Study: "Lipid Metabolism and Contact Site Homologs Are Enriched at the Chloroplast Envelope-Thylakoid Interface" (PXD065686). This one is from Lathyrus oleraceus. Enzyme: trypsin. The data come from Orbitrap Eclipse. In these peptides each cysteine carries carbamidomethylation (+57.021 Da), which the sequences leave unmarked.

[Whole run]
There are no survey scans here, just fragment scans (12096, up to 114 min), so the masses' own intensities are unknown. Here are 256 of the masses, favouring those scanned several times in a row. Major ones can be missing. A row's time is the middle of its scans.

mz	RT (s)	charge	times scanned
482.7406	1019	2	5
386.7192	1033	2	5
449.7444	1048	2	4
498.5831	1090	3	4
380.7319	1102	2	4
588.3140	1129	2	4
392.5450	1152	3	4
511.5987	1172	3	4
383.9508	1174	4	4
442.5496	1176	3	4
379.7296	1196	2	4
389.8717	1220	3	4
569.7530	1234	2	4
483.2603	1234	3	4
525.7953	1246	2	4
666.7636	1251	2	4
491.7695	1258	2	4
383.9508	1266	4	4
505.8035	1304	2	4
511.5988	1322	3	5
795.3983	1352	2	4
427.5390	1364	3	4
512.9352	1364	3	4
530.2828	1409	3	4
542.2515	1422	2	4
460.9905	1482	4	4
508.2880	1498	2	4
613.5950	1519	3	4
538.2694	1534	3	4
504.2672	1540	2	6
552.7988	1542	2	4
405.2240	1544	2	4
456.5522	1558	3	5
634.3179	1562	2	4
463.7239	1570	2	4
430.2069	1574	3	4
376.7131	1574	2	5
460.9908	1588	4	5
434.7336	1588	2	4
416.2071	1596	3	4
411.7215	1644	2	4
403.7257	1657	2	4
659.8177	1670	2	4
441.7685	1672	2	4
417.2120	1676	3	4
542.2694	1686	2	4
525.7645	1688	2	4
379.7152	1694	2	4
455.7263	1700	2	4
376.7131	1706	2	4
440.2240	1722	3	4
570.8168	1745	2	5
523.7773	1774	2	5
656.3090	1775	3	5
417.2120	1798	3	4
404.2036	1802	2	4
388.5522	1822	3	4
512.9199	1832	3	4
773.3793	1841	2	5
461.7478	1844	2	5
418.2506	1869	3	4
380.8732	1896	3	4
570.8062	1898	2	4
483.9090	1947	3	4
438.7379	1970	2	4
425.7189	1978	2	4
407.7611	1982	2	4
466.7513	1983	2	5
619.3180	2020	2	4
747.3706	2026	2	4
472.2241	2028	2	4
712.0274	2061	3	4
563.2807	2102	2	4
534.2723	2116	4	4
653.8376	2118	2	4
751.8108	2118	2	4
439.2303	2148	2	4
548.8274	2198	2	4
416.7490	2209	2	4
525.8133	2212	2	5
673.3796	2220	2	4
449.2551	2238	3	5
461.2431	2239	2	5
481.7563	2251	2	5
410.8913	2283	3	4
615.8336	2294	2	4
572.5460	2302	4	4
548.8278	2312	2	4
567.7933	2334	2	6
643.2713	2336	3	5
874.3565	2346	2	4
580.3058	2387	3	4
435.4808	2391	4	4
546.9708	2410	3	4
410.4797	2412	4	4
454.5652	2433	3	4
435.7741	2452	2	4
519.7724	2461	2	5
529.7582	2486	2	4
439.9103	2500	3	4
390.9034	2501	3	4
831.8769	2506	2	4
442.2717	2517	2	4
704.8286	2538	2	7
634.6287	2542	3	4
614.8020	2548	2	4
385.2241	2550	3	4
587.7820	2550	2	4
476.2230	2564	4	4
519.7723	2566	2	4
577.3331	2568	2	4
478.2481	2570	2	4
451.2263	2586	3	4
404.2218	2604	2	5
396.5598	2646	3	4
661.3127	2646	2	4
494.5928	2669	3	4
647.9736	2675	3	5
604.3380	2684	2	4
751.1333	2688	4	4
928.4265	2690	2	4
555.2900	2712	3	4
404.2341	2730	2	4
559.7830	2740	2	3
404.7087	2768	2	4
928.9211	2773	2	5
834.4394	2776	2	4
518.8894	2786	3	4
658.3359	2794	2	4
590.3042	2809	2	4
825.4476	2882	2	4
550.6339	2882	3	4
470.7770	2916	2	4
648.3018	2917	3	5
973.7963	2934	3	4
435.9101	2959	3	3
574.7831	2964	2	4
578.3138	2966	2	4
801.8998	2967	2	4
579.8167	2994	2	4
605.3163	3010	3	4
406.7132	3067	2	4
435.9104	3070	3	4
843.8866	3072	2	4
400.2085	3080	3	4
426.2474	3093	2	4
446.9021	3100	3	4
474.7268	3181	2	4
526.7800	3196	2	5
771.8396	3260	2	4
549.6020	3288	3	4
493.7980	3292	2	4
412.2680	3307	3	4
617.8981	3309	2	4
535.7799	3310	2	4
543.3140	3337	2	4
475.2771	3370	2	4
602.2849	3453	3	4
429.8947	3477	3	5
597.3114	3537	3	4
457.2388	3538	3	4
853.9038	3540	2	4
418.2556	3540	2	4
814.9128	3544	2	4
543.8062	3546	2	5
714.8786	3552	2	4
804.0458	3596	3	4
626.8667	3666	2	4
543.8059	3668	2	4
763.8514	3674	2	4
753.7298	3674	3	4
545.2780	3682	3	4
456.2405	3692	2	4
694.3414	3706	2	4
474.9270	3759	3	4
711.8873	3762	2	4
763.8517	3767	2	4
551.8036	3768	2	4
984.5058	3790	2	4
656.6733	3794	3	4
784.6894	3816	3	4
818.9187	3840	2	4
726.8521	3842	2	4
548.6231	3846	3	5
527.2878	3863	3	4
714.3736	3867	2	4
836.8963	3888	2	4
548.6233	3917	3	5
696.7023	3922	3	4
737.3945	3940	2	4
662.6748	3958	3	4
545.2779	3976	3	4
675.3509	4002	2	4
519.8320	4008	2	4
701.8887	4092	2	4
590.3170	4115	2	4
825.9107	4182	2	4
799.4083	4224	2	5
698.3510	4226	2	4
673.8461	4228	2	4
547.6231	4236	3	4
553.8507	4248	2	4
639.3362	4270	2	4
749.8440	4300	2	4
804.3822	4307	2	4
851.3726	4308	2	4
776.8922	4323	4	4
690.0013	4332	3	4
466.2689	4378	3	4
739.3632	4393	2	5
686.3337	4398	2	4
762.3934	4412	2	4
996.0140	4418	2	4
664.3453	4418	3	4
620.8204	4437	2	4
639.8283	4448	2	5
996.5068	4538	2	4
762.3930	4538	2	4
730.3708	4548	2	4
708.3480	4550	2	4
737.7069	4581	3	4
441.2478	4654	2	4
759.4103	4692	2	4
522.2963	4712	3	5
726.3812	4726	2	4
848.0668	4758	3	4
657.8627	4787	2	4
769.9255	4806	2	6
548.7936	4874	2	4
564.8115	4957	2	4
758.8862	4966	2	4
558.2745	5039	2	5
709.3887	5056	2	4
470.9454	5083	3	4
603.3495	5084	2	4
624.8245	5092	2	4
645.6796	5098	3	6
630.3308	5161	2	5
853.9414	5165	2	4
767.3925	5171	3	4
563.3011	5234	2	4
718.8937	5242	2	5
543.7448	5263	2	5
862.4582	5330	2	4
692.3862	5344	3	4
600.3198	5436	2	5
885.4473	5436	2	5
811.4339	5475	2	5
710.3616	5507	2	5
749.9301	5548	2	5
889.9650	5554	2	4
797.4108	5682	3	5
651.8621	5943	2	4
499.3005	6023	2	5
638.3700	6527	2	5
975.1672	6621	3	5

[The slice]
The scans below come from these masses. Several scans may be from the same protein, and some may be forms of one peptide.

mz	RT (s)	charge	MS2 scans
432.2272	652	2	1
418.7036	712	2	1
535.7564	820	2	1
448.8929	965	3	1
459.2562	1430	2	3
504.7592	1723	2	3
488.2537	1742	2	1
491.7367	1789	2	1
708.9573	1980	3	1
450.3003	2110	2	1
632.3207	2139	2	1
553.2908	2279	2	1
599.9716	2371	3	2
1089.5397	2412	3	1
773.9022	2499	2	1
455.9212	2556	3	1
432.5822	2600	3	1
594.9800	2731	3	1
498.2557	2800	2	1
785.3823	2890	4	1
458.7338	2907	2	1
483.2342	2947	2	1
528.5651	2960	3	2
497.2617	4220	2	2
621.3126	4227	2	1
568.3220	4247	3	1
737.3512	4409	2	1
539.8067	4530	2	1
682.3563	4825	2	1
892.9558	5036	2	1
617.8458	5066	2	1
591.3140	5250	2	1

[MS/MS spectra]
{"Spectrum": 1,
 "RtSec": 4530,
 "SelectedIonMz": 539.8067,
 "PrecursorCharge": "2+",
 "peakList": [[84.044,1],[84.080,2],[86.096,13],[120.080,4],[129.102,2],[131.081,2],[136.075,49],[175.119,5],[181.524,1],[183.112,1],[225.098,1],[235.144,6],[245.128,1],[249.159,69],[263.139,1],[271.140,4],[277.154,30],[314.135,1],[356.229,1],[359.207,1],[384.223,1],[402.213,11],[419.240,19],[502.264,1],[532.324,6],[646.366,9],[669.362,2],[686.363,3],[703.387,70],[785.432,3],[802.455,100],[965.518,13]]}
Interpreted peaks:
175.12,y1 +R
419.24,y3 +PF
532.32,y4 +L
646.37,y5 +N
703.39,y6 +G
802.46,y7 +V
965.52,y8 +Y
277.15,b2 +LY
402.21,y3-NH3
686.36,y6-NH3
785.43,y7-NH3
249.16,a2
235.14,internal-YV-CO
245.13,internal-PF
263.14,internal-YV
271.14,internal-VGN
384.22,internal-VGNL
86.10,imm. L/I
120.08,imm. F
136.08,imm. Y
Candidates: {"LYVGNLPFR": "very high, 99%"}
Source protein: RRM domain-containing protein (KIW84_036254, A0A9D5B1Y1)

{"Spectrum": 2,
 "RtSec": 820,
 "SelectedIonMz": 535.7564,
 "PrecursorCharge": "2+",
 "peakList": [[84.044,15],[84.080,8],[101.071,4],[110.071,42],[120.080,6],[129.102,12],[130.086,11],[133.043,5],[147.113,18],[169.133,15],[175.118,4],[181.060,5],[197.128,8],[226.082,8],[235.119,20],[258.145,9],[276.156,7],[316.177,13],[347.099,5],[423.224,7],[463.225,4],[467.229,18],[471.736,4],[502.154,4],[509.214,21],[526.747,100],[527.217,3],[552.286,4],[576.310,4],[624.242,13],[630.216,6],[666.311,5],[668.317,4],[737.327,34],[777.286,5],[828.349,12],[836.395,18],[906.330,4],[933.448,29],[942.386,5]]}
Interpreted peaks:
175.12,y1 +R
509.21,y4 +SSC
624.24,y5 +N[Deamidated]
737.33,y6 +I
836.40,y7 +V
933.45,y8 +P
467.23,y8^2
235.12,b2 +HP
316.18,b3-H2O
526.75,parent-H2O^2
169.13,internal-PV-CO
197.13,internal-PV
110.07,imm. H
133.04,imm. C(cam)
Candidates: {"HPVIN[Deamidated]SSCR": "very high, 99%"}
Source protein: Dihydrolipoamide acetyltransferase component of pyruvate dehydrogenase complex (KIW84_065047, A0A9D5A927)

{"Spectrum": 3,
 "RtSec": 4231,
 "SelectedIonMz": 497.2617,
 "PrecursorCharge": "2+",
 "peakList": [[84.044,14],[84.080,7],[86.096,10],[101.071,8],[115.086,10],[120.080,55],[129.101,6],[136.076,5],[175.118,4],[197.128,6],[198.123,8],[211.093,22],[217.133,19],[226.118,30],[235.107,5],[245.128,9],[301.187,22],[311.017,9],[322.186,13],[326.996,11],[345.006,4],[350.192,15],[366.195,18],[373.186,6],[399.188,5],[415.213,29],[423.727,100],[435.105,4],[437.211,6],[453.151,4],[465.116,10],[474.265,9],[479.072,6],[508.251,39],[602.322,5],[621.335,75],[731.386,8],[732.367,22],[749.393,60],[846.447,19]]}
Interpreted peaks:
322.19,y2 +RF
437.21,y3 +D
508.25,y4 +A
621.34,y5 +L
749.39,y6 +Q
846.45,y7 +P
423.73,y7^2
245.13,b2 +FP
373.19,b3 +Q
731.39,y6-H2O
732.37,y6-NH3
366.20,y6-H2O^2
415.21,y7-NH3^2
217.13,a2
198.12,internal-PQ-CO
226.12,internal-PQ
84.04,imm. Q-NH3
86.10,imm. L/I
101.07,imm. Q
120.08,imm. F
Candidates: {"FPQLADRF": "very high, 99%"}
Source protein: Nuclear transport factor 2 domain-containing protein (KIW84_035797, A0A9D4Y338)

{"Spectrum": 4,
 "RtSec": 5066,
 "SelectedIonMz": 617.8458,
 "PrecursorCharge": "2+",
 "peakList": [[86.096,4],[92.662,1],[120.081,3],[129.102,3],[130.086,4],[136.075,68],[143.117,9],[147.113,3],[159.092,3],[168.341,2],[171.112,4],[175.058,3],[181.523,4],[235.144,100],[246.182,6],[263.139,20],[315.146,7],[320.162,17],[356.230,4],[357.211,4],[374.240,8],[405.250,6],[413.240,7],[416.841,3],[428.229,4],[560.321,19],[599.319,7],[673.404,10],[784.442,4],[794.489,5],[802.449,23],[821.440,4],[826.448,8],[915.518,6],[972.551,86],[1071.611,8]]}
Interpreted peaks:
147.11,y1 +K
246.18,y2 +V
374.24,y3 +Q
560.32,y4 +W
673.40,y5 +L
802.45,y6 +E
972.55,y8 +GI
1071.61,y9 +V
263.14,b2 +YV
320.16,b3 +G
129.10,y1-H2O
130.09,y1-NH3
356.23,y3-H2O
357.21,y3-NH3
784.44,y6-H2O
235.14,a2
143.12,internal-GI-CO
171.11,internal-GI
315.15,internal-WQ
413.24,internal-GIEL
428.23,internal-LWQ
86.10,imm. L/I
136.08,imm. Y
159.09,imm. W
Candidates: {"YVGIELWQVK": "very high, 99%"}
Source protein: Calreticulin (KIW84_064128, A0A9D4WAS3)

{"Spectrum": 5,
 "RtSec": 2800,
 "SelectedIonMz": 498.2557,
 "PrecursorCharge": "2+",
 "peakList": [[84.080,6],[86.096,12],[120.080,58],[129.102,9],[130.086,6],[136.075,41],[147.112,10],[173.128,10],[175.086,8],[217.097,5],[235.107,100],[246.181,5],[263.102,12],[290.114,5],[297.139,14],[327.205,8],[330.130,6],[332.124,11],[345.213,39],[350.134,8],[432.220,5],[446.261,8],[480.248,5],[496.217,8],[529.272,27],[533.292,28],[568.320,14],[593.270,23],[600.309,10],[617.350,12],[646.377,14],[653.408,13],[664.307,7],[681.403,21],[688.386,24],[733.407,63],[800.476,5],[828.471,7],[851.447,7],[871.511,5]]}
Interpreted peaks:
147.11,y1 +K
345.21,y3 +PT
446.26,y4 +T
533.29,y5 +S
646.38,y6 +I
733.41,y7 +S
263.10,b2 +DF
350.13,b3 +S
129.10,y1-H2O
130.09,y1-NH3
327.21,y3-H2O
332.12,b3-H2O
235.11,a2
84.08,imm. K-NH3
86.10,imm. L/I
120.08,imm. F
Candidates: {"DFSISTPTK": "very high, 99%"}
Source protein: Uncharacterized protein (KIW84_074098, A0A9D4VSV0)
Another precursor seems to contribute: SIRPNLFAPSM[Oxidation]SR (3+, m/z 497.93): y4 496.22, b5 568.32, y5 593.27, y6 664.31, b6 681.40, b7 828.47

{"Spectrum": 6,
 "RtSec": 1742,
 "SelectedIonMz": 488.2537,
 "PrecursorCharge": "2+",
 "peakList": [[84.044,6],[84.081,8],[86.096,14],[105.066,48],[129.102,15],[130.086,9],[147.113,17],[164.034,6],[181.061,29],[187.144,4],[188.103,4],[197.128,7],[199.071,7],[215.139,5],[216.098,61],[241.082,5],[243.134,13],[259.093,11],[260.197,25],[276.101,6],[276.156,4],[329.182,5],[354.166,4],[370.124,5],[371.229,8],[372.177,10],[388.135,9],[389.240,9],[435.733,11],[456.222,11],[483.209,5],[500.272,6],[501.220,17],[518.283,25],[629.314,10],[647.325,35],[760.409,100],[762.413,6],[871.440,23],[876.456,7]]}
Interpreted peaks:
147.11,y1 +K
260.20,y2 +L
389.24,y3 +E
518.28,y4 +E
647.33,y5 +E
760.41,y6 +L
216.10,b2 +SQ
329.18,b3 +L
129.10,y1-H2O
130.09,y1-NH3
371.23,y3-H2O
500.27,y4-H2O
629.31,y5-H2O
871.44,y7-NH3
435.73,y7-H2O^2
199.07,b2-NH3
188.10,a2
215.14,internal-LE-CO
241.08,internal-EE-H2O
243.13,internal-LE
259.09,internal-EE
354.17,internal-LEE-H2O
370.12,internal-EEE-H2O
372.18,internal-LEE
388.14,internal-EEE
501.22,internal-LEEE
84.04,imm. E-H2O
84.08,imm. K-NH3
86.10,imm. L/I
Candidates: {"SQLEEELK": "very high, 99%"}
Source protein: Uncharacterized protein (KIW84_074098, A0A9D4VSV0)

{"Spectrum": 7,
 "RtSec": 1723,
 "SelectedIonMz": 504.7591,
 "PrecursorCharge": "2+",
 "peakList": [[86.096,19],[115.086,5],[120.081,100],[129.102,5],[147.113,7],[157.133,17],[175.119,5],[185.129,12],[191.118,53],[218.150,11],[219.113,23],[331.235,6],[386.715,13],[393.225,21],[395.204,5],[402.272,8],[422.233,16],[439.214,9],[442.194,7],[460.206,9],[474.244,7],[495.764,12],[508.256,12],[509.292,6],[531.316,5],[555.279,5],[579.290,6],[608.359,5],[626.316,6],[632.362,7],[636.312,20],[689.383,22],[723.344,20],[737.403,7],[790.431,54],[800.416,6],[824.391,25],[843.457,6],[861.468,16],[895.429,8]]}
Interpreted peaks: no ion series assigned
Candidates: unidentified

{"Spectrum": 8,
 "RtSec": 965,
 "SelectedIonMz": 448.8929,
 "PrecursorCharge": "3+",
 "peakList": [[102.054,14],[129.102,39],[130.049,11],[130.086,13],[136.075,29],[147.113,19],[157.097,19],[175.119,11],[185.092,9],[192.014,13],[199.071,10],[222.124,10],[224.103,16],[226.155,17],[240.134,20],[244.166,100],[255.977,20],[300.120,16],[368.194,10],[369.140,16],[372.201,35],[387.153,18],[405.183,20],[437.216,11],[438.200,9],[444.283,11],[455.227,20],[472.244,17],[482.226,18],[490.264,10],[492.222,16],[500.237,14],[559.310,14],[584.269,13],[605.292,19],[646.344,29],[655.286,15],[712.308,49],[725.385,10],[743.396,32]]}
Interpreted peaks:
147.11,y1 +K
244.17,y2 +P
444.28,y4 +SI
559.31,y5 +D
646.34,y6 +S
743.40,y7 +P
372.20,y7^2
129.10,y1-H2O
130.09,y1-NH3
226.16,y2-H2O
725.39,y7-H2O
240.13,b2-H2O
368.19,b3-H2O
185.09,b3-NH3^2
455.23,b4-H2O
584.27,b5-H2O
102.05,a1
300.12,internal-PSD
387.15,internal-PSDS
500.24,internal-PSDSI
Candidates: {"EKQSEPSDSIPK": "very high, 99%"}
Source protein: Protein LOW PSII ACCUMULATION 2, chloroplastic (KIW84_074774, A0A9D4ZYK2)

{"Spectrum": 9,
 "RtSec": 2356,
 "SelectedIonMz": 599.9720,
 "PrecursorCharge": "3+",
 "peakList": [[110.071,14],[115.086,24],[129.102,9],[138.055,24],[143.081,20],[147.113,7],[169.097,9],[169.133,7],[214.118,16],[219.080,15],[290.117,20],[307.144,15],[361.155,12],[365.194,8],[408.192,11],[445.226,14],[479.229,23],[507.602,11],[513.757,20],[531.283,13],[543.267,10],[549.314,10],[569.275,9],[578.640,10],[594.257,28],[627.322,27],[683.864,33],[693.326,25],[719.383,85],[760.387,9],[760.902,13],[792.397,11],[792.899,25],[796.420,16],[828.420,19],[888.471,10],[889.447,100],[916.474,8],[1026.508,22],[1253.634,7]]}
Interpreted peaks:
147.11,y1 +K
307.14,y2 +C
408.19,y3 +T
479.23,y4 +A
594.26,y5 +N[Deamidated]
693.33,y6 +V
792.40,y7 +V
889.45,y8 +P
445.23,y8^2
1026.51,y9 +H
513.76,y9^2
1253.63,y11 +VQ
627.32,y11^2
683.86,y12^2 +L
719.38,y13^2 +A
792.90,y14^2 +M[Oxidation]
828.42,y15^2 +A
143.08,b2 +AA
214.12,b3 +A
361.16,b4 +M[Oxidation]
129.10,y1-H2O
290.12,y2-NH3
569.28,y10-NH3^2
760.90,y14-CH4SO^2
796.42,y15-CH4SO^2
115.09,a2
578.64,parent-CH4SO^3
219.08,internal-AM[Oxidation]
365.19,internal-VQH
110.07,imm. H
Candidates: {"AAAM[Oxidation]ALVQHPVVN[Deamidated]ATCK": "very high, 99%"}
Source protein: Dihydrolipoamide acetyltransferase component of pyruvate dehydrogenase complex (KIW84_066128, A0A9D4WGX6)

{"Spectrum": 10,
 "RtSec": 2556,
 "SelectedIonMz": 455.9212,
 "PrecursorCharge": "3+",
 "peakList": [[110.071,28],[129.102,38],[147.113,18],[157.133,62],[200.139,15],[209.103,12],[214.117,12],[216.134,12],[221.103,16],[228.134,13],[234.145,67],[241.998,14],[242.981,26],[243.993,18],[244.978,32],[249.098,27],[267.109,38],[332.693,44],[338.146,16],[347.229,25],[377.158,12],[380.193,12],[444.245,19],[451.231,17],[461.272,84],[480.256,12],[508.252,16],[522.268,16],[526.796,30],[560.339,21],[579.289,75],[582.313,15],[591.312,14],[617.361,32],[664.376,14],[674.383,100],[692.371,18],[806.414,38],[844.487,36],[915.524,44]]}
Interpreted peaks:
147.11,y1 +K
234.15,y2 +S
347.23,y3 +L
461.27,y4 +N
560.34,y5 +V
617.36,y6 +G
674.38,y7 +G
844.49,y9 +GL
915.52,y10 +A
526.80,y11^2 +H
591.31,y12^2 +E
451.23,b4
522.27,b5 +A
579.29,b6 +G
692.37,b7 +L
806.41,b9 +GG
129.10,y1-H2O
216.13,y2-H2O
444.25,y4-NH3
582.31,y12-H2O^2
157.13,a2
664.38,a7
200.14,internal-NL-CO
209.10,internal-HA
214.12,internal-VN
228.13,internal-NL
249.10,internal-EH-H2O
267.11,internal-EH
338.15,internal-EHA
380.19,internal-LEH
110.07,imm. H
Candidates: {"ALEHAGLGGVNLSK": "very high, 99%"}
Source protein: 3-oxoacyl-[acyl-carrier-protein] synthase I, chloroplastic (KIW84_072307, A0A9D4VL38)

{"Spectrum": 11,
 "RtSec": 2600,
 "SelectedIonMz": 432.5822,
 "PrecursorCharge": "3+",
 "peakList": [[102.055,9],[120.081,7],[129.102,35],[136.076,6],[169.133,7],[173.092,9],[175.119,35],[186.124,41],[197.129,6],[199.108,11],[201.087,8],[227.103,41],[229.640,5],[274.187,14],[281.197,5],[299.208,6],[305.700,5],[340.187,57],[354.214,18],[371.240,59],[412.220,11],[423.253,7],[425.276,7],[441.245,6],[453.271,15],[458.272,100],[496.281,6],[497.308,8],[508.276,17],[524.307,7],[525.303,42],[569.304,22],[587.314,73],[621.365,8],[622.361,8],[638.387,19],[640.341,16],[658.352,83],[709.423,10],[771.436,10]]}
Interpreted peaks:
175.12,y1 +R
274.19,y2 +V
371.24,y3 +P
458.27,y4 +S
229.64,y4^2
587.31,y5 +E
658.35,y6 +A
771.44,y7 +L
186.12,b2 +GK
412.22,b4 +PE
525.30,b5 +L
638.39,b6 +L
709.42,b7 +A
354.21,y3-NH3
441.25,y4-NH3
569.30,y5-H2O
640.34,y6-H2O
508.28,b5-NH3
621.37,b6-NH3
497.31,a5
169.13,internal-PV-CO
173.09,internal-AE-CO
197.13,internal-PV
199.11,internal-PE-CO
201.09,internal-AE
227.10,internal-PE
340.19,internal-PEL
453.27,internal-PELL
524.31,internal-PELLA
102.06,imm. E
Candidates: {"GKPELLAESPVR": "very high, 99%"}
Source protein: signal-recognition-particle GTPase (KIW84_031312, A0A9D4XQV9)

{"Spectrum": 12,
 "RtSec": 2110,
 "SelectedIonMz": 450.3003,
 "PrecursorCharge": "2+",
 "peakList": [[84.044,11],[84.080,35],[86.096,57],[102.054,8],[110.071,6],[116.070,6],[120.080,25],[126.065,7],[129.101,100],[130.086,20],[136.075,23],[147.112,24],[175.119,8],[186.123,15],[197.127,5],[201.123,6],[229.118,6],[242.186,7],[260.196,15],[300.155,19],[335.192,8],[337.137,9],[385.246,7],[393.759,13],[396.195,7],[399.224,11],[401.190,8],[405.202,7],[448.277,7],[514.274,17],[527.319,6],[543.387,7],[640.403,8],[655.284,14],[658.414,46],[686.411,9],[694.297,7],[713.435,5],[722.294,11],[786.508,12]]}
Interpreted peaks:
147.11,y1 +K
260.20,y2 +L
543.39,y5 +LAV
658.41,y6 +D
786.51,y7 +K
393.76,y7^2
242.19,b2 +LK
640.40,b6
129.10,y1-H2O
130.09,y1-NH3
385.25,y7-NH3^2
300.16,internal-DLA
399.22,internal-DLAV
84.08,imm. K-NH3
86.10,imm. L/I
Candidates: {"LKDLAVLK": "very high, 99%"}
Source protein: Protease Do-like 8 (KIW84_011892, A0A9D5BG97)

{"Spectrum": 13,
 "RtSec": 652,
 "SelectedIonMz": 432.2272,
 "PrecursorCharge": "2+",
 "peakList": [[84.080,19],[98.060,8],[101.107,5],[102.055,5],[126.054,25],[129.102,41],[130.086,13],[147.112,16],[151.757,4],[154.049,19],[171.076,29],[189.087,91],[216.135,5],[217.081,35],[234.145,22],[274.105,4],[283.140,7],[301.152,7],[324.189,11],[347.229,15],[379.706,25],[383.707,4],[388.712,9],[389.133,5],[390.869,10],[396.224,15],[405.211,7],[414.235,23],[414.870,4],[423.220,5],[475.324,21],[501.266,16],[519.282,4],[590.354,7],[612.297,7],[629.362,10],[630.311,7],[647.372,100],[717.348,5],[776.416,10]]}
Interpreted peaks:
147.11,y1 +K
234.15,y2 +S
347.23,y3 +L
475.32,y4 +K
590.35,y5 +D
647.37,y6 +G
324.19,y6^2
776.42,y7 +E
388.71,y7^2
217.08,b2 +SE
274.11,b3 +G
389.13,b4 +D
630.31,b6 +KL
717.35,b7 +S
129.10,y1-H2O
130.09,y1-NH3
216.14,y2-H2O
629.36,y6-H2O
379.71,y7-H2O^2
612.30,b6-H2O
189.09,a2
423.22,parent-H2O^2
301.15,internal-GDK
414.24,internal-GDKL
84.08,imm. K-NH3
101.11,imm. K
102.06,imm. E
Candidates: {"SEGDKLSK": "very high, 99%"}
Source protein: Dihydrolipoamide acetyltransferase component of pyruvate dehydrogenase complex (KIW84_065047, A0A9D5A927)

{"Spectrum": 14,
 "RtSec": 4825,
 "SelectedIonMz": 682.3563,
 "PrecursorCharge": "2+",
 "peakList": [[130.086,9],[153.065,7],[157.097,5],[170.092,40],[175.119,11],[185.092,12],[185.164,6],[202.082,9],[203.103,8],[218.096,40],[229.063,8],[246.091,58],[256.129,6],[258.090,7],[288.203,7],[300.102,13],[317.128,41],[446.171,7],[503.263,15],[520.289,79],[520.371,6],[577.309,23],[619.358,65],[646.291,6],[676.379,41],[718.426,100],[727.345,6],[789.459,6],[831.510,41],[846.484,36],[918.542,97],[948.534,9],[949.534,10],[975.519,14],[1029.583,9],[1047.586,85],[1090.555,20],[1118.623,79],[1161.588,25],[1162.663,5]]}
Interpreted peaks:
175.12,y1 +R
520.29,y4 +PTF
619.36,y5 +V
718.43,y6 +V
831.51,y7 +L
918.54,y8 +S
1047.59,y9 +E
1118.62,y10 +A
246.09,b2 +NM
317.13,b3 +A
446.17,b4 +E
646.29,b6 +SL
503.26,y4-NH3
1029.58,y9-H2O
229.06,b2-NH3
300.10,b3-NH3
727.35,b7-H2O
218.10,a2
Candidates: {"NMAESLVVPTFR": "very high, 99%"}
Source protein: Dihydrolipoamide acetyltransferase component of pyruvate dehydrogenase complex (KIW84_065047, A0A9D5A927)

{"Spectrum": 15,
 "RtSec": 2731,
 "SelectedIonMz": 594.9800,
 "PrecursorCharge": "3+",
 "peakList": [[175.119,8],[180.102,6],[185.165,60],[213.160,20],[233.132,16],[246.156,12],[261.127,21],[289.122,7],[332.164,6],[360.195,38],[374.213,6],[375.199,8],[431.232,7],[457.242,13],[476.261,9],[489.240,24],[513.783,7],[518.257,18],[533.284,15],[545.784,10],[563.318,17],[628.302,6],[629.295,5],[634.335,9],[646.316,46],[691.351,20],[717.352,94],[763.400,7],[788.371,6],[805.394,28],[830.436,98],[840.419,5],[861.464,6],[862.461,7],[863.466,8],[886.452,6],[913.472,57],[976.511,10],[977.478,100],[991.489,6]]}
Interpreted peaks:
175.12,y1 +R
476.26,y4 +PFG
533.28,y5 +G
634.34,y6 +T
691.35,y7 +G
805.39,y8 +N
991.49,y10 +SV
788.37,y8-NH3
886.45,y9-H2O
861.46,b8-H2O
431.23,b8-H2O^2
Candidates: {"QHKVDIASVNGTGPFGR": "high, 90%"}
Source protein: Dihydrolipoamide acetyltransferase component of pyruvate dehydrogenase complex (KIW84_066128, A0A9D4WGX6)

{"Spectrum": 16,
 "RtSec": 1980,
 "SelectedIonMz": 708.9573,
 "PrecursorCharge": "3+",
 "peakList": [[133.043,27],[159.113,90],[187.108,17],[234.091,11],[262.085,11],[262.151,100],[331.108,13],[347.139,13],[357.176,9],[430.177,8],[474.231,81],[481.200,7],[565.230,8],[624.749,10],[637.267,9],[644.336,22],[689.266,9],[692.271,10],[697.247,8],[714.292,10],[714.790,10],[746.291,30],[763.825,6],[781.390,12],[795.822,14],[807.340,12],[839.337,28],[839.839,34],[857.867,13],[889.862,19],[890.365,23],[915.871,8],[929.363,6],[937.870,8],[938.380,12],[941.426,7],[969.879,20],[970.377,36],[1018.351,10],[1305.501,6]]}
Interpreted peaks:
262.15,y2 +SR
474.23,y4 +PD
644.34,y6 +GI
781.39,y7 +H
941.43,y8 +C
624.75,y10^2 +CM[Oxidation]
689.27,y11^2 +E
746.29,y12^2 +N
795.82,y13^2 +V
839.34,y14^2 +S
889.86,y15^2 +T
969.88,y16^2 +C
187.11,b2 +SV
347.14,b3 +C
714.29,y12-CH4SO^2
763.83,y13-CH4SO^2
807.34,y14-CH4SO^2
857.87,y15-CH4SO^2
430.18,b4-H2O
159.11,a2
234.09,internal-CT-CO
262.09,internal-CT
133.04,imm. C(cam)
714.79,y12-CH4SO^2 M+1
839.84,y14^2 M+1
890.37,y15^2 M+1
970.38,y16^2 M+1
Candidates: {"SVCTSVNECM[Oxidation]CHGIPDSR": "very high, 99%"}
Source protein: Methionine aminopeptidase (KIW84_022871, A0A9D5B5R8)

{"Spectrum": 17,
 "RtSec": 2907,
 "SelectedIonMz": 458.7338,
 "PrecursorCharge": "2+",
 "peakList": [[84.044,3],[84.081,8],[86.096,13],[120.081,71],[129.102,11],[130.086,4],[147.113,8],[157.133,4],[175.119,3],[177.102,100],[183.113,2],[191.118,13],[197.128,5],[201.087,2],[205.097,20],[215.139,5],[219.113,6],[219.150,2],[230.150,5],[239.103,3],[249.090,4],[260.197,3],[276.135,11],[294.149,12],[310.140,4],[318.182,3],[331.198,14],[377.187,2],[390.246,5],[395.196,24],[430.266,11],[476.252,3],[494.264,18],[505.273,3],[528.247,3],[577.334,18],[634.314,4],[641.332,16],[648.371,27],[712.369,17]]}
Interpreted peaks:
147.11,y1 +K
294.15,y2 +M[Oxidation]
395.20,y3 +T
494.26,y4 +V
641.33,y5 +F
712.37,y6 +A
205.10,b2 +GF
276.14,b3 +A
129.10,y1-H2O
130.09,y1-NH3
230.15,y2-CH4SO
331.20,y3-CH4SO
377.19,y3-H2O
430.27,y4-CH4SO
476.25,y4-H2O
577.33,y5-CH4SO
648.37,y6-CH4SO
177.10,a2
191.12,internal-FA-CO
219.11,internal-FA
249.09,internal-TM[Oxidation]
318.18,internal-AFV
84.08,imm. K-NH3
120.08,imm. F
Candidates: {"GFAFVTM[Oxidation]K": "very high, 99%"}
Source protein: RRM domain-containing protein (KIW84_036254, A0A9D5B1Y1)

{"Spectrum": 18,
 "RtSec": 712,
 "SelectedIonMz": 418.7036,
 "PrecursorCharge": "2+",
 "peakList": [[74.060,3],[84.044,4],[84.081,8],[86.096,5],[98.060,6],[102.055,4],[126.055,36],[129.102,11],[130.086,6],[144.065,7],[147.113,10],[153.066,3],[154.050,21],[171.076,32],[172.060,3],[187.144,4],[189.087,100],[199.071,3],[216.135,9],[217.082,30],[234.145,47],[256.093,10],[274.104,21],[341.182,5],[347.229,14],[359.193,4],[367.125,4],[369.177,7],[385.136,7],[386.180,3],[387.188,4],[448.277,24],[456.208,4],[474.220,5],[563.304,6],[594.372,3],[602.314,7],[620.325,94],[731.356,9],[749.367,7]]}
Interpreted peaks:
147.11,y1 +K
234.15,y2 +S
347.23,y3 +L
448.28,y4 +T
563.30,y5 +D
620.33,y6 +G
749.37,y7 +E
217.08,b2 +SE
274.10,b3 +G
129.10,y1-H2O
130.09,y1-NH3
216.14,y2-H2O
602.31,y6-H2O
731.36,y7-H2O
199.07,b2-H2O
256.09,b3-H2O
189.09,a2
387.19,internal-GDTL
74.06,imm. T
84.04,imm. E-H2O
84.08,imm. K-NH3
86.10,imm. L/I
102.06,imm. E
Candidates: {"SEGDTLSK": "very high, 99%"}
Source protein: Dihydrolipoamide acetyltransferase component of pyruvate dehydrogenase complex (KIW84_066128, A0A9D4WGX6)

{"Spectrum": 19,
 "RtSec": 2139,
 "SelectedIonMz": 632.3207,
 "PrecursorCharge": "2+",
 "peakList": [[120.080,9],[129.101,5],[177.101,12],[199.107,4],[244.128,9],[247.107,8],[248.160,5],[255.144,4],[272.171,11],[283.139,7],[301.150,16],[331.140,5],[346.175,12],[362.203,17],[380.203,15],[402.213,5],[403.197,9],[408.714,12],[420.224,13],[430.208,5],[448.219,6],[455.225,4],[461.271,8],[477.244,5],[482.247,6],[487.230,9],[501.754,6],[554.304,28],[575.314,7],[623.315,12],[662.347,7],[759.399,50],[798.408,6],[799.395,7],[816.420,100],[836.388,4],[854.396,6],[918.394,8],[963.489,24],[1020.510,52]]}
Interpreted peaks:
248.16,y2 +TK
362.20,y3 +N
461.27,y4 +V
575.31,y5 +N
662.35,y6 +S
759.40,y7 +P
380.20,y7^2
816.42,y8 +G
408.71,y8^2
963.49,y9 +F
482.25,y9^2
1020.51,y10 +G
244.13,b3 +SGV
301.15,b4 +G
448.22,b5 +F
129.10,y1-H2O
798.41,y8-H2O
799.40,y8-NH3
501.75,y10-H2O^2
283.14,b4-H2O
430.21,b5-H2O
487.23,b6-H2O
420.22,a5
623.32,parent-H2O^2
120.08,imm. F
Candidates: {"SGVGFGPSNVNTK": "very high, 99%"}
Source protein: Protein LOW PSII ACCUMULATION 2, chloroplastic (KIW84_074774, A0A9D4ZYK2)

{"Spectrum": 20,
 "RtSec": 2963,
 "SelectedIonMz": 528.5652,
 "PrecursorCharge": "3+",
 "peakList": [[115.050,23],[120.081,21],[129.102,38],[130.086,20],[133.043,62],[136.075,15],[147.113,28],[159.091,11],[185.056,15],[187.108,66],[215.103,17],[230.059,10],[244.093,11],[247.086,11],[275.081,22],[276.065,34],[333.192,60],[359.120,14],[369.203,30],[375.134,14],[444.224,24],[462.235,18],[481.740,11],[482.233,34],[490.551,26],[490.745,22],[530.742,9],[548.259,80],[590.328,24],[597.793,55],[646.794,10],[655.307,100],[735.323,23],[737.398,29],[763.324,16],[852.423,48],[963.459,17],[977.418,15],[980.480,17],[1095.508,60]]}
Interpreted peaks:
147.11,y1 +K
333.19,y2 +W
462.24,y3 +E
590.33,y4 +K
737.40,y5 +F
369.20,y5^2
852.42,y6 +D
980.48,y7 +Q
490.75,y7^2
1095.51,y8 +D
548.26,y8^2
597.79,y9^2 +V
655.31,y10^2 +D
735.32,y11^2 +C
490.55,y11^3
115.05,b2 +GG
275.08,b3 +C
129.10,y1-H2O
130.09,y1-NH3
444.22,y3-H2O
963.46,y7-NH3
481.74,y7-H2O^2
482.23,y7-NH3^2
646.79,y10-NH3^2
247.09,a3
187.11,internal-DV-CO
215.10,internal-DV
244.09,internal-DQ
276.07,internal-CD
359.12,internal-DQD
375.13,internal-CDV
120.08,imm. F
133.04,imm. C(cam)
159.09,imm. W
Candidates: {"GGCDVDQDFKEWK": "very high, 99%"}
Source protein: Outer envelope pore protein 21, chloroplastic (OEP21, Q9SM57)

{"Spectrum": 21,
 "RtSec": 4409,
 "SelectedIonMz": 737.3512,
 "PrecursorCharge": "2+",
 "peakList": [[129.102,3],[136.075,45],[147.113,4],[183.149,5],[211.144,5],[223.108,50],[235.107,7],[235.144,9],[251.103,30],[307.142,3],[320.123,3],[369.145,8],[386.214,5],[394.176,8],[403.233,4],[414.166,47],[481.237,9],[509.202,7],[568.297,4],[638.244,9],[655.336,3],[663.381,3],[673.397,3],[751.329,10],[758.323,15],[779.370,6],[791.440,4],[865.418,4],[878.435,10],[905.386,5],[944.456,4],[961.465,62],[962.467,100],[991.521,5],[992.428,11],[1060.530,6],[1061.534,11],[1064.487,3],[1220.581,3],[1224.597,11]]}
Interpreted peaks:
147.11,y1 +K
307.14,y2 +C
394.18,y3 +S
509.20,y4 +D
638.24,y5 +E
751.33,y6 +I
961.47,y8 +PL
481.24,y8^2
1060.53,y9 +V
251.10,b2 +SY
414.17,b3 +Y
129.10,y1-H2O
223.11,a2
183.15,internal-PL-CO
211.14,internal-PL
568.30,internal-PLIED
136.08,imm. Y
Candidates: {"SYYVPLIEDSCK": "very high, 99%"}
Source protein: Ribosomal 40S subunit protein S10A (KIW84_054756, A0A9D4WV44)

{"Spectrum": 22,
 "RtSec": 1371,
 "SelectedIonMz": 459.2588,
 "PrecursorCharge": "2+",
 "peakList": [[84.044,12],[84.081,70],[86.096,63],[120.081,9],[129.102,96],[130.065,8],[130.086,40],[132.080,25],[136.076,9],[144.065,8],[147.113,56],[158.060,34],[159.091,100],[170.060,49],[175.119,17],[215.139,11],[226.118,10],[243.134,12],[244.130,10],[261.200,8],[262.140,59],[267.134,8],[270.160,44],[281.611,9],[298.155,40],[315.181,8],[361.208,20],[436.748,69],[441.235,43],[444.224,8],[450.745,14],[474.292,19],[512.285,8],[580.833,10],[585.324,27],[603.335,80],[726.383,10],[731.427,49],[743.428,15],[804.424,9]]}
Interpreted peaks:
147.11,y1 +K
262.14,y2 +D
361.21,y3 +V
474.29,y4 +L
603.34,y5 +E
731.43,y6 +K
315.18,b2 +WK
444.22,b3 +E
129.10,y1-H2O
130.09,y1-NH3
244.13,y2-H2O
585.32,y5-H2O
298.16,b2-NH3
450.75,parent-NH3^2
215.14,internal-EL-CO
243.13,internal-EL
84.04,imm. E-H2O
84.08,imm. K-NH3
86.10,imm. L/I
159.09,imm. W
Candidates: {"WKELVDK": "very high, 99%"}
Source protein: Dihydrolipoamide acetyltransferase component of pyruvate dehydrogenase complex (KIW84_065047, A0A9D5A927)

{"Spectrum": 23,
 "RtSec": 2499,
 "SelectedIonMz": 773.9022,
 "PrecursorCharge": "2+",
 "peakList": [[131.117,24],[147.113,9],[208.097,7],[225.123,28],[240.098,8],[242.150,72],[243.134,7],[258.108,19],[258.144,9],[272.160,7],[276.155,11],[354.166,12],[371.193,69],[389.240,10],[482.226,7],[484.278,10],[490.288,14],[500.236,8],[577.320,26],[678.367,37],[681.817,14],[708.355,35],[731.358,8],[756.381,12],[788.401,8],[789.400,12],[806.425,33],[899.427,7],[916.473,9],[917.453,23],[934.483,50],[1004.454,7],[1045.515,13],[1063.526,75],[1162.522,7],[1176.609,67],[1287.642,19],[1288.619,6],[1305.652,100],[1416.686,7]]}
Interpreted peaks:
147.11,y1 +K
276.16,y2 +E
389.24,y3 +L
490.29,y4 +T
577.32,y5 +S
678.37,y6 +T
806.43,y7 +Q
934.48,y8 +Q
1063.53,y9 +E
1176.61,y10 +L
1305.65,y11 +E
242.15,b2 +IQ
371.19,b3 +E
484.28,b4 +L
258.14,y2-H2O
789.40,y7-NH3
916.47,y8-H2O
917.45,y8-NH3
1045.52,y9-H2O
1287.64,y11-H2O
1288.62,y11-NH3
1416.69,y12-NH3
708.36,y12-H2O^2
225.12,b2-NH3
354.17,b3-NH3
240.10,internal-QE-H2O
243.13,internal-EL
258.11,internal-QE
500.24,internal-QELE
Candidates: {"IQELEQQTSTLEK": "very high, 99%"}
Source protein: Uncharacterized protein (KIW84_074098, A0A9D4VSV0)

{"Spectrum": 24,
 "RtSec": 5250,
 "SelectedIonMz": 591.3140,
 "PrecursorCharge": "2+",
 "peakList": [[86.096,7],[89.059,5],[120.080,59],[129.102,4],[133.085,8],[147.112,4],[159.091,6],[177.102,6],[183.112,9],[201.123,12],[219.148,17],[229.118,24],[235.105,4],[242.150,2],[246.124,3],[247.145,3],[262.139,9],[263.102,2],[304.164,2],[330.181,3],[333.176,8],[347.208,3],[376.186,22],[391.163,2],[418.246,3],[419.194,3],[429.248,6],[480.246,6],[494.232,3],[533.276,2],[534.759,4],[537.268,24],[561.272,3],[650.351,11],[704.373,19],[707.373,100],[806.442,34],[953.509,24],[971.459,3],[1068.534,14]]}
Interpreted peaks:
147.11,y1 +K
262.14,y2 +D
333.18,y3 +A
480.25,y4 +F
537.27,y5 +G
650.35,y6 +L
707.37,y7 +G
806.44,y8 +V
953.51,y9 +F
1068.53,y10 +D
229.12,b2 +LD
376.19,b3 +F
129.10,y1-H2O
201.12,a2
219.15,internal-FV-CO
235.11,internal-DF-CO
247.15,internal-FV
263.10,internal-DF
304.16,internal-FVG
391.16,internal-GFAD
419.19,internal-DFVG
86.10,imm. L/I
120.08,imm. F
Candidates: {"LDFVGLGFADK": "very high, 99%"}
Source protein: Uncharacterized protein (KIW84_074231, A0A9D4VT82)

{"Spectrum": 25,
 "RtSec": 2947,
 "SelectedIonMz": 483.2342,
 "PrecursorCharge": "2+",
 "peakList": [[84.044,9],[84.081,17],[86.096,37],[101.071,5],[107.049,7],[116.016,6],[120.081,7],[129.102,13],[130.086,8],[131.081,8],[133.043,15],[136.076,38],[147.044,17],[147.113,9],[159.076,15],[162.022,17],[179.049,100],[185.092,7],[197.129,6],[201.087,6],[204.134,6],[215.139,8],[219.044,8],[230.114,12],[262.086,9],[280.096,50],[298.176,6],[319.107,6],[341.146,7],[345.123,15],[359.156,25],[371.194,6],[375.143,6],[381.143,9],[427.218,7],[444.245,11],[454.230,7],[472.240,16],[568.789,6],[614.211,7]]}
Interpreted peaks:
179.05,y1 +C
280.10,y2 +T
381.14,y3 +T
159.08,b2 +TG
230.11,b3 +A
359.16,b4 +E
472.24,b5 +I
262.09,y2-H2O
341.15,b4-H2O
454.23,b5-H2O
131.08,a2
444.25,a5
197.13,internal-LT-H2O
201.09,internal-AE
215.14,internal-LT
371.19,internal-GAEI
84.04,imm. E-H2O
86.10,imm. L/I
133.04,imm. C(cam)
Candidates: {"TGAEILTTC": "very high, 99%"}
Source protein: Methionine aminopeptidase (KIW84_022871, A0A9D5B5R8)

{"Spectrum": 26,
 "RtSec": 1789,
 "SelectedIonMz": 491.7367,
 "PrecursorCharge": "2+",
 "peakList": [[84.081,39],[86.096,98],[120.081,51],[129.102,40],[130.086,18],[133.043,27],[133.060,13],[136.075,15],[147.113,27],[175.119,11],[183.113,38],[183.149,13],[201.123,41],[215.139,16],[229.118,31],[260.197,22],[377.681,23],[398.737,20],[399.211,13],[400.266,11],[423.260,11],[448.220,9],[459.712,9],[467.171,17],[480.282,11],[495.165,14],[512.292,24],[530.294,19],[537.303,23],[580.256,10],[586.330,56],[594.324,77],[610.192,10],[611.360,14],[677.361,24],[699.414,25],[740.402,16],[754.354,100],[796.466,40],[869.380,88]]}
Interpreted peaks:
147.11,y1 +K
260.20,y2 +L
423.26,y3 +Y
480.28,y4 +G
537.30,y5 +G
594.32,y6 +G
754.35,y7 +C
377.68,y7^2
869.38,y8 +D
229.12,b2 +LD
129.10,y1-H2O
130.09,y1-NH3
201.12,a2
84.08,imm. K-NH3
86.10,imm. L/I
133.04,imm. C(cam)
136.08,imm. Y
Candidates: {"LDCGGGYLK": "very high, 99%"}
Source protein: Calreticulin (KIW84_064128, A0A9D4WAS3)
Another precursor seems to contribute: KNSTVFPLGEKPR (3+, m/z 491.61): y1 175.12, y3 400.27, b5 530.29, y5 586.33, b6 677.36, y6 699.41, y7 796.47

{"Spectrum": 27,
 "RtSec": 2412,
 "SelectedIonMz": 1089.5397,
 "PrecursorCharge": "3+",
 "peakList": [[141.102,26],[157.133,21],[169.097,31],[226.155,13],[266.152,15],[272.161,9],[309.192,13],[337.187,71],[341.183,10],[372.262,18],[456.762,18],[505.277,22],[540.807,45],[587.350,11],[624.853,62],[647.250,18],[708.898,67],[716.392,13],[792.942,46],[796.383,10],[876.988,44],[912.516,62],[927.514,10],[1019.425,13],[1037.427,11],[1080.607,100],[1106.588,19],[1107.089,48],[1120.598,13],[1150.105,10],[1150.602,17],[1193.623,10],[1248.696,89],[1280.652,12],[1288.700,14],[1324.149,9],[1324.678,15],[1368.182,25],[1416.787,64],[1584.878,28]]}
Interpreted peaks:
372.26,y3 +PKK
587.35,y5 +SQ
716.39,y6 +E
912.52,y8 +PV
456.76,y8^2
1080.61,y10 +PA
540.81,y10^2
1248.70,y12 +PA
624.85,y12^2
1416.79,y14 +PA
708.90,y14^2
1584.88,y16 +PA
792.94,y16^2
876.99,y18^2 +PA
927.51,y19^2 +T
1106.59,y23^2
1150.11,y24^2 +S
1193.62,y25^2 +S
1280.65,y27^2 +SS
272.16,b3 +ALS
341.18,b4-H2O
157.13,a2
141.10,internal-PA-CO
169.10,internal-PA
226.16,internal-PK
266.15,internal-PAP
337.19,internal-PAPA
505.28,internal-PAPAPA
1107.09,y23^2 M+1
1150.60,y24^2 M+1
Candidates: {"ALSSSSSSSSSSPSSSTPAPAPAPAPAPVESQPKK": "high, 90%"}
Source protein: Dihydrolipoamide acetyltransferase component of pyruvate dehydrogenase complex (KIW84_065047, A0A9D5A927)

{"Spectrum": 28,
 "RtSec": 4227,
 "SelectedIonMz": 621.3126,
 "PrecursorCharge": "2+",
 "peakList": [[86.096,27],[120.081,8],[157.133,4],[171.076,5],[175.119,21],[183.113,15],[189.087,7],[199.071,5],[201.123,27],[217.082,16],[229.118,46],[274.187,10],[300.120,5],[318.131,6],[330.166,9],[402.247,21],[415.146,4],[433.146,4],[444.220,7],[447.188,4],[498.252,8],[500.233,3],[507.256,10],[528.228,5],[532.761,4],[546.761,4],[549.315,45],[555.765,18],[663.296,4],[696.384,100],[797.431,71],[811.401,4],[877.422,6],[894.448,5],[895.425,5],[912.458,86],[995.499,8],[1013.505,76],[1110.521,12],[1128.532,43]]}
Interpreted peaks:
175.12,y1 +R
274.19,y2 +V
402.25,y3 +Q
549.32,y4 +F
696.38,y5 +F
797.43,y6 +T
912.46,y7 +N[Deamidated]
1013.51,y8 +T
507.26,y8^2
1128.53,y9 +D
229.12,b2 +ID
330.17,b3 +T
894.45,y7-H2O
895.43,y7-NH3
995.50,y8-H2O
498.25,y8-H2O^2
1110.52,y9-H2O
555.77,y9-H2O^2
528.23,b5-H2O
201.12,a2
189.09,internal-DT-CO
199.07,internal-DT-H2O
217.08,internal-DT
300.12,internal-TN[Deamidated]T-H2O
318.13,internal-TN[Deamidated]T
86.10,imm. L/I
120.08,imm. F
Candidates: {"IDTN[Deamidated]TFFQVR": "very high, 99%"}
Source protein: Outer envelope pore protein 21, chloroplastic (OEP21, Q9SM57)

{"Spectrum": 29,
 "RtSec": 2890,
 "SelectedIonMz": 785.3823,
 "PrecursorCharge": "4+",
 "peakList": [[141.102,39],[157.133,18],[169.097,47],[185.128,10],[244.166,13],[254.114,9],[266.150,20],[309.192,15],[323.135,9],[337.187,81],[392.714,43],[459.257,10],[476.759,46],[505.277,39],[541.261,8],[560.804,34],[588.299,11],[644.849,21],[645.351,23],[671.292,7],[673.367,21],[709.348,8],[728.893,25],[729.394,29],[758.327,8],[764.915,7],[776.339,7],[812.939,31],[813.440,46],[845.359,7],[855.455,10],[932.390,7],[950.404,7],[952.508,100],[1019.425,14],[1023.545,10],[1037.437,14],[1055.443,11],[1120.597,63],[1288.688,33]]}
Compared with scan 27, this peptide measures about 128.10 Da lighter. Moved by the same mass, divided by the ion's charge: that scan's y3 to 244.17 (y2 here), y5 to 459.26 (y4 here), y6 to 588.30 (y5 here), y8^2 to 392.71 (y7^2 here), y10 to 952.51 (y9 here).
Interpreted peaks:
244.17,y2 +PK
459.26,y4 +SQ
588.30,y5 +E
392.71,y7^2 +PV
855.46,y8 +A
952.51,y9 +P
476.76,y9^2
1023.55,y10 +A
1120.60,y11 +P
560.80,y11^2
1288.69,y13 +PA
644.85,y13^2
728.89,y15^2 +PA
812.94,y17^2 +PA
185.13,b2 +AL
1055.44,b12
776.34,b9-H2O
950.40,b11-H2O
1037.44,b12-H2O
157.13,a2
141.10,internal-PA-CO
169.10,internal-PA
266.15,internal-PAP
337.19,internal-PAPA
505.28,internal-PAPAPA
541.26,internal-PVESQ
645.35,y13^2 M+1
729.39,y15^2 M+1
813.44,y17^2 M+1
Candidates: {"ALSSSSSSSSSSPSSSTPAPAPAPAPAPVESQPK": "high, 90%"}
Source protein: Dihydrolipoamide acetyltransferase component of pyruvate dehydrogenase complex (KIW84_065047, A0A9D5A927)

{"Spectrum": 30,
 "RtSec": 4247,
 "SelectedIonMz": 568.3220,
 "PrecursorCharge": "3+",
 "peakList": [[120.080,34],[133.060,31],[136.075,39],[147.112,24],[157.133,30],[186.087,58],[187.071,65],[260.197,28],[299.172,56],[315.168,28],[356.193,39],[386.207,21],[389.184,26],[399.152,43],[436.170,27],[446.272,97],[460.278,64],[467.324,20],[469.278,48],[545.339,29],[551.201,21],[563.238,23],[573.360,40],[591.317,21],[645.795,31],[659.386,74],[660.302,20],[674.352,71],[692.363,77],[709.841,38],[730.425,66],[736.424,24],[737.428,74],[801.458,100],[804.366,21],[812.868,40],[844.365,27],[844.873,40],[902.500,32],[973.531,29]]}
Interpreted peaks:
446.27,y4
545.34,y5 +V
659.39,y6 +N
730.43,y7 +A
801.46,y8 +A
591.32,b5
692.36,b6 +T
902.50,b8 +PI
973.53,b9 +A
389.18,b3-H2O
674.35,b6-H2O
386.21,b7-H2O^2
186.09,internal-AN
356.19,internal-AANV
136.08,imm. Y
Candidates: {"KDYLATPIAANVSLAR": "high, 90%"}
Source protein: Ferritin (KIW84_076769, A0A9D4W0Q4)

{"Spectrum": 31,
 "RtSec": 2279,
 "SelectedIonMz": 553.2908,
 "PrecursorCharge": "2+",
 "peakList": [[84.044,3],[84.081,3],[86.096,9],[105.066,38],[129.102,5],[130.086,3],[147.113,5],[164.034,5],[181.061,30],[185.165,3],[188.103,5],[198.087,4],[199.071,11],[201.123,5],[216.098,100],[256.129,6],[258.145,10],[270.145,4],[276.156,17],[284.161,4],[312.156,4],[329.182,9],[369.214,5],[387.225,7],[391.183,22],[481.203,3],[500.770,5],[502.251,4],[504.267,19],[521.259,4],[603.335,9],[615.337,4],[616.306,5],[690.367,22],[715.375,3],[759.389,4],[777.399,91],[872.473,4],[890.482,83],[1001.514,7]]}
Interpreted peaks:
147.11,y1 +K
276.16,y2 +E
391.18,y3 +D
504.27,y4 +I
603.34,y5 +V
690.37,y6 +S
777.40,y7 +S
890.48,y8 +I
216.10,b2 +SQ
329.18,b3 +I
129.10,y1-H2O
130.09,y1-NH3
258.15,y2-H2O
759.39,y7-H2O
872.47,y8-H2O
1001.51,y9-NH3
500.77,y9-H2O^2
198.09,b2-H2O
199.07,b2-NH3
312.16,b3-NH3
188.10,a2
201.12,internal-IS
387.23,internal-ISSV
84.04,imm. E-H2O
84.08,imm. K-NH3
86.10,imm. L/I
Candidates: {"SQISSVIDEK": "very high, 99%"}
Source protein: Uncharacterized protein (KIW84_074098, A0A9D4VSV0)

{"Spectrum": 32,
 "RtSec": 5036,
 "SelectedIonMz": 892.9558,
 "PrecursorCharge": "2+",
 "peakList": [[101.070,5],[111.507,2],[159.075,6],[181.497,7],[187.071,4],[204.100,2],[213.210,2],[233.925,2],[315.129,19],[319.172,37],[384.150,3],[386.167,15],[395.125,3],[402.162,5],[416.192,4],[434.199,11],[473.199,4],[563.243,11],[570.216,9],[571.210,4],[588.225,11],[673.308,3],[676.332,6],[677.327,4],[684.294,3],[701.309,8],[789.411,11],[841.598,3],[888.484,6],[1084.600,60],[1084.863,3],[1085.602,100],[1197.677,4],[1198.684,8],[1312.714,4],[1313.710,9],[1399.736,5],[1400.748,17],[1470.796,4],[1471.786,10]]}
Interpreted peaks:
1085.60,y9
1470.80,y12 +EKQ
187.07,b2 +GE
315.13,b3 +Q
159.08,a2
101.07,imm. Q
Candidates: {"GEQEKQEEQPKVEVK": "low, 60%", "none of these": "low, 40%"}
Source protein: HMA domain-containing protein (KIW84_021953, A0A9D4YD58), if the peptide is right

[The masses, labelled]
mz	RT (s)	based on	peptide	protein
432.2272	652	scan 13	SEGDKLSK	Dihydrolipoamide acetyltransferase component of pyruvate dehydrogenase complex (A0A9D5A927)
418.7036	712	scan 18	SEGDTLSK	Dihydrolipoamide acetyltransferase component of pyruvate dehydrogenase complex (A0A9D4WGX6)
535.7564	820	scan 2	HPVIN[Deamidated]SSCR	Dihydrolipoamide acetyltransferase component of pyruvate dehydrogenase complex (A0A9D5A927)
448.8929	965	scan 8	EKQSEPSDSIPK	Protein LOW PSII ACCUMULATION 2, chloroplastic (A0A9D4ZYK2)
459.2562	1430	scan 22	WKELVDK	Dihydrolipoamide acetyltransferase component of pyruvate dehydrogenase complex (A0A9D5A927)
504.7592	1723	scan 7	no label	-
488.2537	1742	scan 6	SQLEEELK	Uncharacterized protein (A0A9D4VSV0)
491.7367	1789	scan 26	LDCGGGYLK	Calreticulin (A0A9D4WAS3)
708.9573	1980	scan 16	SVCTSVNECM[Oxidation]CHGIPDSR	Methionine aminopeptidase (A0A9D5B5R8)
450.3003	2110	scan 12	LKDLAVLK	Protease Do-like 8 (A0A9D5BG97)
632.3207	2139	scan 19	SGVGFGPSNVNTK	Protein LOW PSII ACCUMULATION 2, chloroplastic (A0A9D4ZYK2)
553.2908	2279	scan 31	SQISSVIDEK	Uncharacterized protein (A0A9D4VSV0)
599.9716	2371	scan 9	AAAM[Oxidation]ALVQHPVVN[Deamidated]ATCK	Dihydrolipoamide acetyltransferase component of pyruvate dehydrogenase complex (A0A9D4WGX6)
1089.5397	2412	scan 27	ALSSSSSSSSSSPSSSTPAPAPAPAPAPVESQPKK	Dihydrolipoamide acetyltransferase component of pyruvate dehydrogenase complex (A0A9D5A927)
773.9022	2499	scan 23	IQELEQQTSTLEK	Uncharacterized protein (A0A9D4VSV0)
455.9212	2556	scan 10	ALEHAGLGGVNLSK	3-oxoacyl-[acyl-carrier-protein] synthase I, chloroplastic (A0A9D4VL38)
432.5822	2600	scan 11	GKPELLAESPVR	signal-recognition-particle GTPase (A0A9D4XQV9)
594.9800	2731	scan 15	QHKVDIASVNGTGPFGR	Dihydrolipoamide acetyltransferase component of pyruvate dehydrogenase complex (A0A9D4WGX6)
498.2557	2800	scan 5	DFSISTPTK	Uncharacterized protein (A0A9D4VSV0)
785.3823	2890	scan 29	ALSSSSSSSSSSPSSSTPAPAPAPAPAPVESQPK	Dihydrolipoamide acetyltransferase component of pyruvate dehydrogenase complex (A0A9D5A927)
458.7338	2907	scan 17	GFAFVTM[Oxidation]K	RRM domain-containing protein (A0A9D5B1Y1)
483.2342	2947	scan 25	TGAEILTTC	Methionine aminopeptidase (A0A9D5B5R8)
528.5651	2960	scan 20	GGCDVDQDFKEWK	OEP21
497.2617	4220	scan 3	FPQLADRF	Nuclear transport factor 2 domain-containing protein (A0A9D4Y338)
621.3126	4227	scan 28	IDTN[Deamidated]TFFQVR	OEP21
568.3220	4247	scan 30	KDYLATPIAANVSLAR	Ferritin (A0A9D4W0Q4)
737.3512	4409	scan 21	SYYVPLIEDSCK	Ribosomal 40S subunit protein S10A (A0A9D4WV44)
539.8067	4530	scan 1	LYVGNLPFR	RRM domain-containing protein (A0A9D5B1Y1)
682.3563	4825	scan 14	NMAESLVVPTFR	Dihydrolipoamide acetyltransferase component of pyruvate dehydrogenase complex (A0A9D5A927)
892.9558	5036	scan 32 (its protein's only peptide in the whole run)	GEQEKQEEQPKVEVK (uncertain)	HMA domain-containing protein (A0A9D4YD58), if the peptide is right (rests on one peptide)
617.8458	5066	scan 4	YVGIELWQVK	Calreticulin (A0A9D4WAS3)
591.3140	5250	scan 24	LDFVGLGFADK	Uncharacterized protein (A0A9D4VT82)

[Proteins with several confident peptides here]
- Scans 1 and 17: 2 peptides of RRM domain-containing protein (KIW84_036254, A0A9D5B1Y1). These scans cover residues 114-122 and 154-161 of its 360 residues.
- Scans 2, 13, 14, 22, 27 and 29: 6 peptides of Dihydrolipoamide acetyltransferase component of pyruvate dehydrogenase complex (KIW84_065047, A0A9D5A927). These scans cover residues 62-69, 127-161, 260-271, 310-318 and 361-367 of its 466 residues.
- Scans 4 and 26: 2 peptides of Calreticulin (KIW84_064128, A0A9D4WAS3). These scans cover residues 108-116 and 318-327 of its 419 residues.
- Scans 5, 6, 23 and 31: 4 peptides of Uncharacterized protein (KIW84_074098, A0A9D4VSV0). These scans cover residues 577-584, 639-651, 1093-1102 and 1297-1305 of its 1360 residues.
- Scans 8 and 19: 2 peptides of Protein LOW PSII ACCUMULATION 2, chloroplastic (KIW84_074774, A0A9D4ZYK2). These scans cover residues 29-40 and 42-54 of its 170 residues.
- Scans 9, 15 and 18: 3 peptides of Dihydrolipoamide acetyltransferase component of pyruvate dehydrogenase complex (KIW84_066128, A0A9D4WGX6). These scans cover residues 75-82, 197-213 and 318-334 of its 482 residues.
- Scans 16 and 25: 2 peptides of Methionine aminopeptidase (KIW84_022871, A0A9D5B5R8). These scans cover residues 183-200 and 347-355 of its 355 residues.
- Scans 20 and 28: 2 peptides of Outer envelope pore protein 21, chloroplastic (OEP21, Q9SM57). These scans cover residues 24-33 and 107-119 of its 177 residues.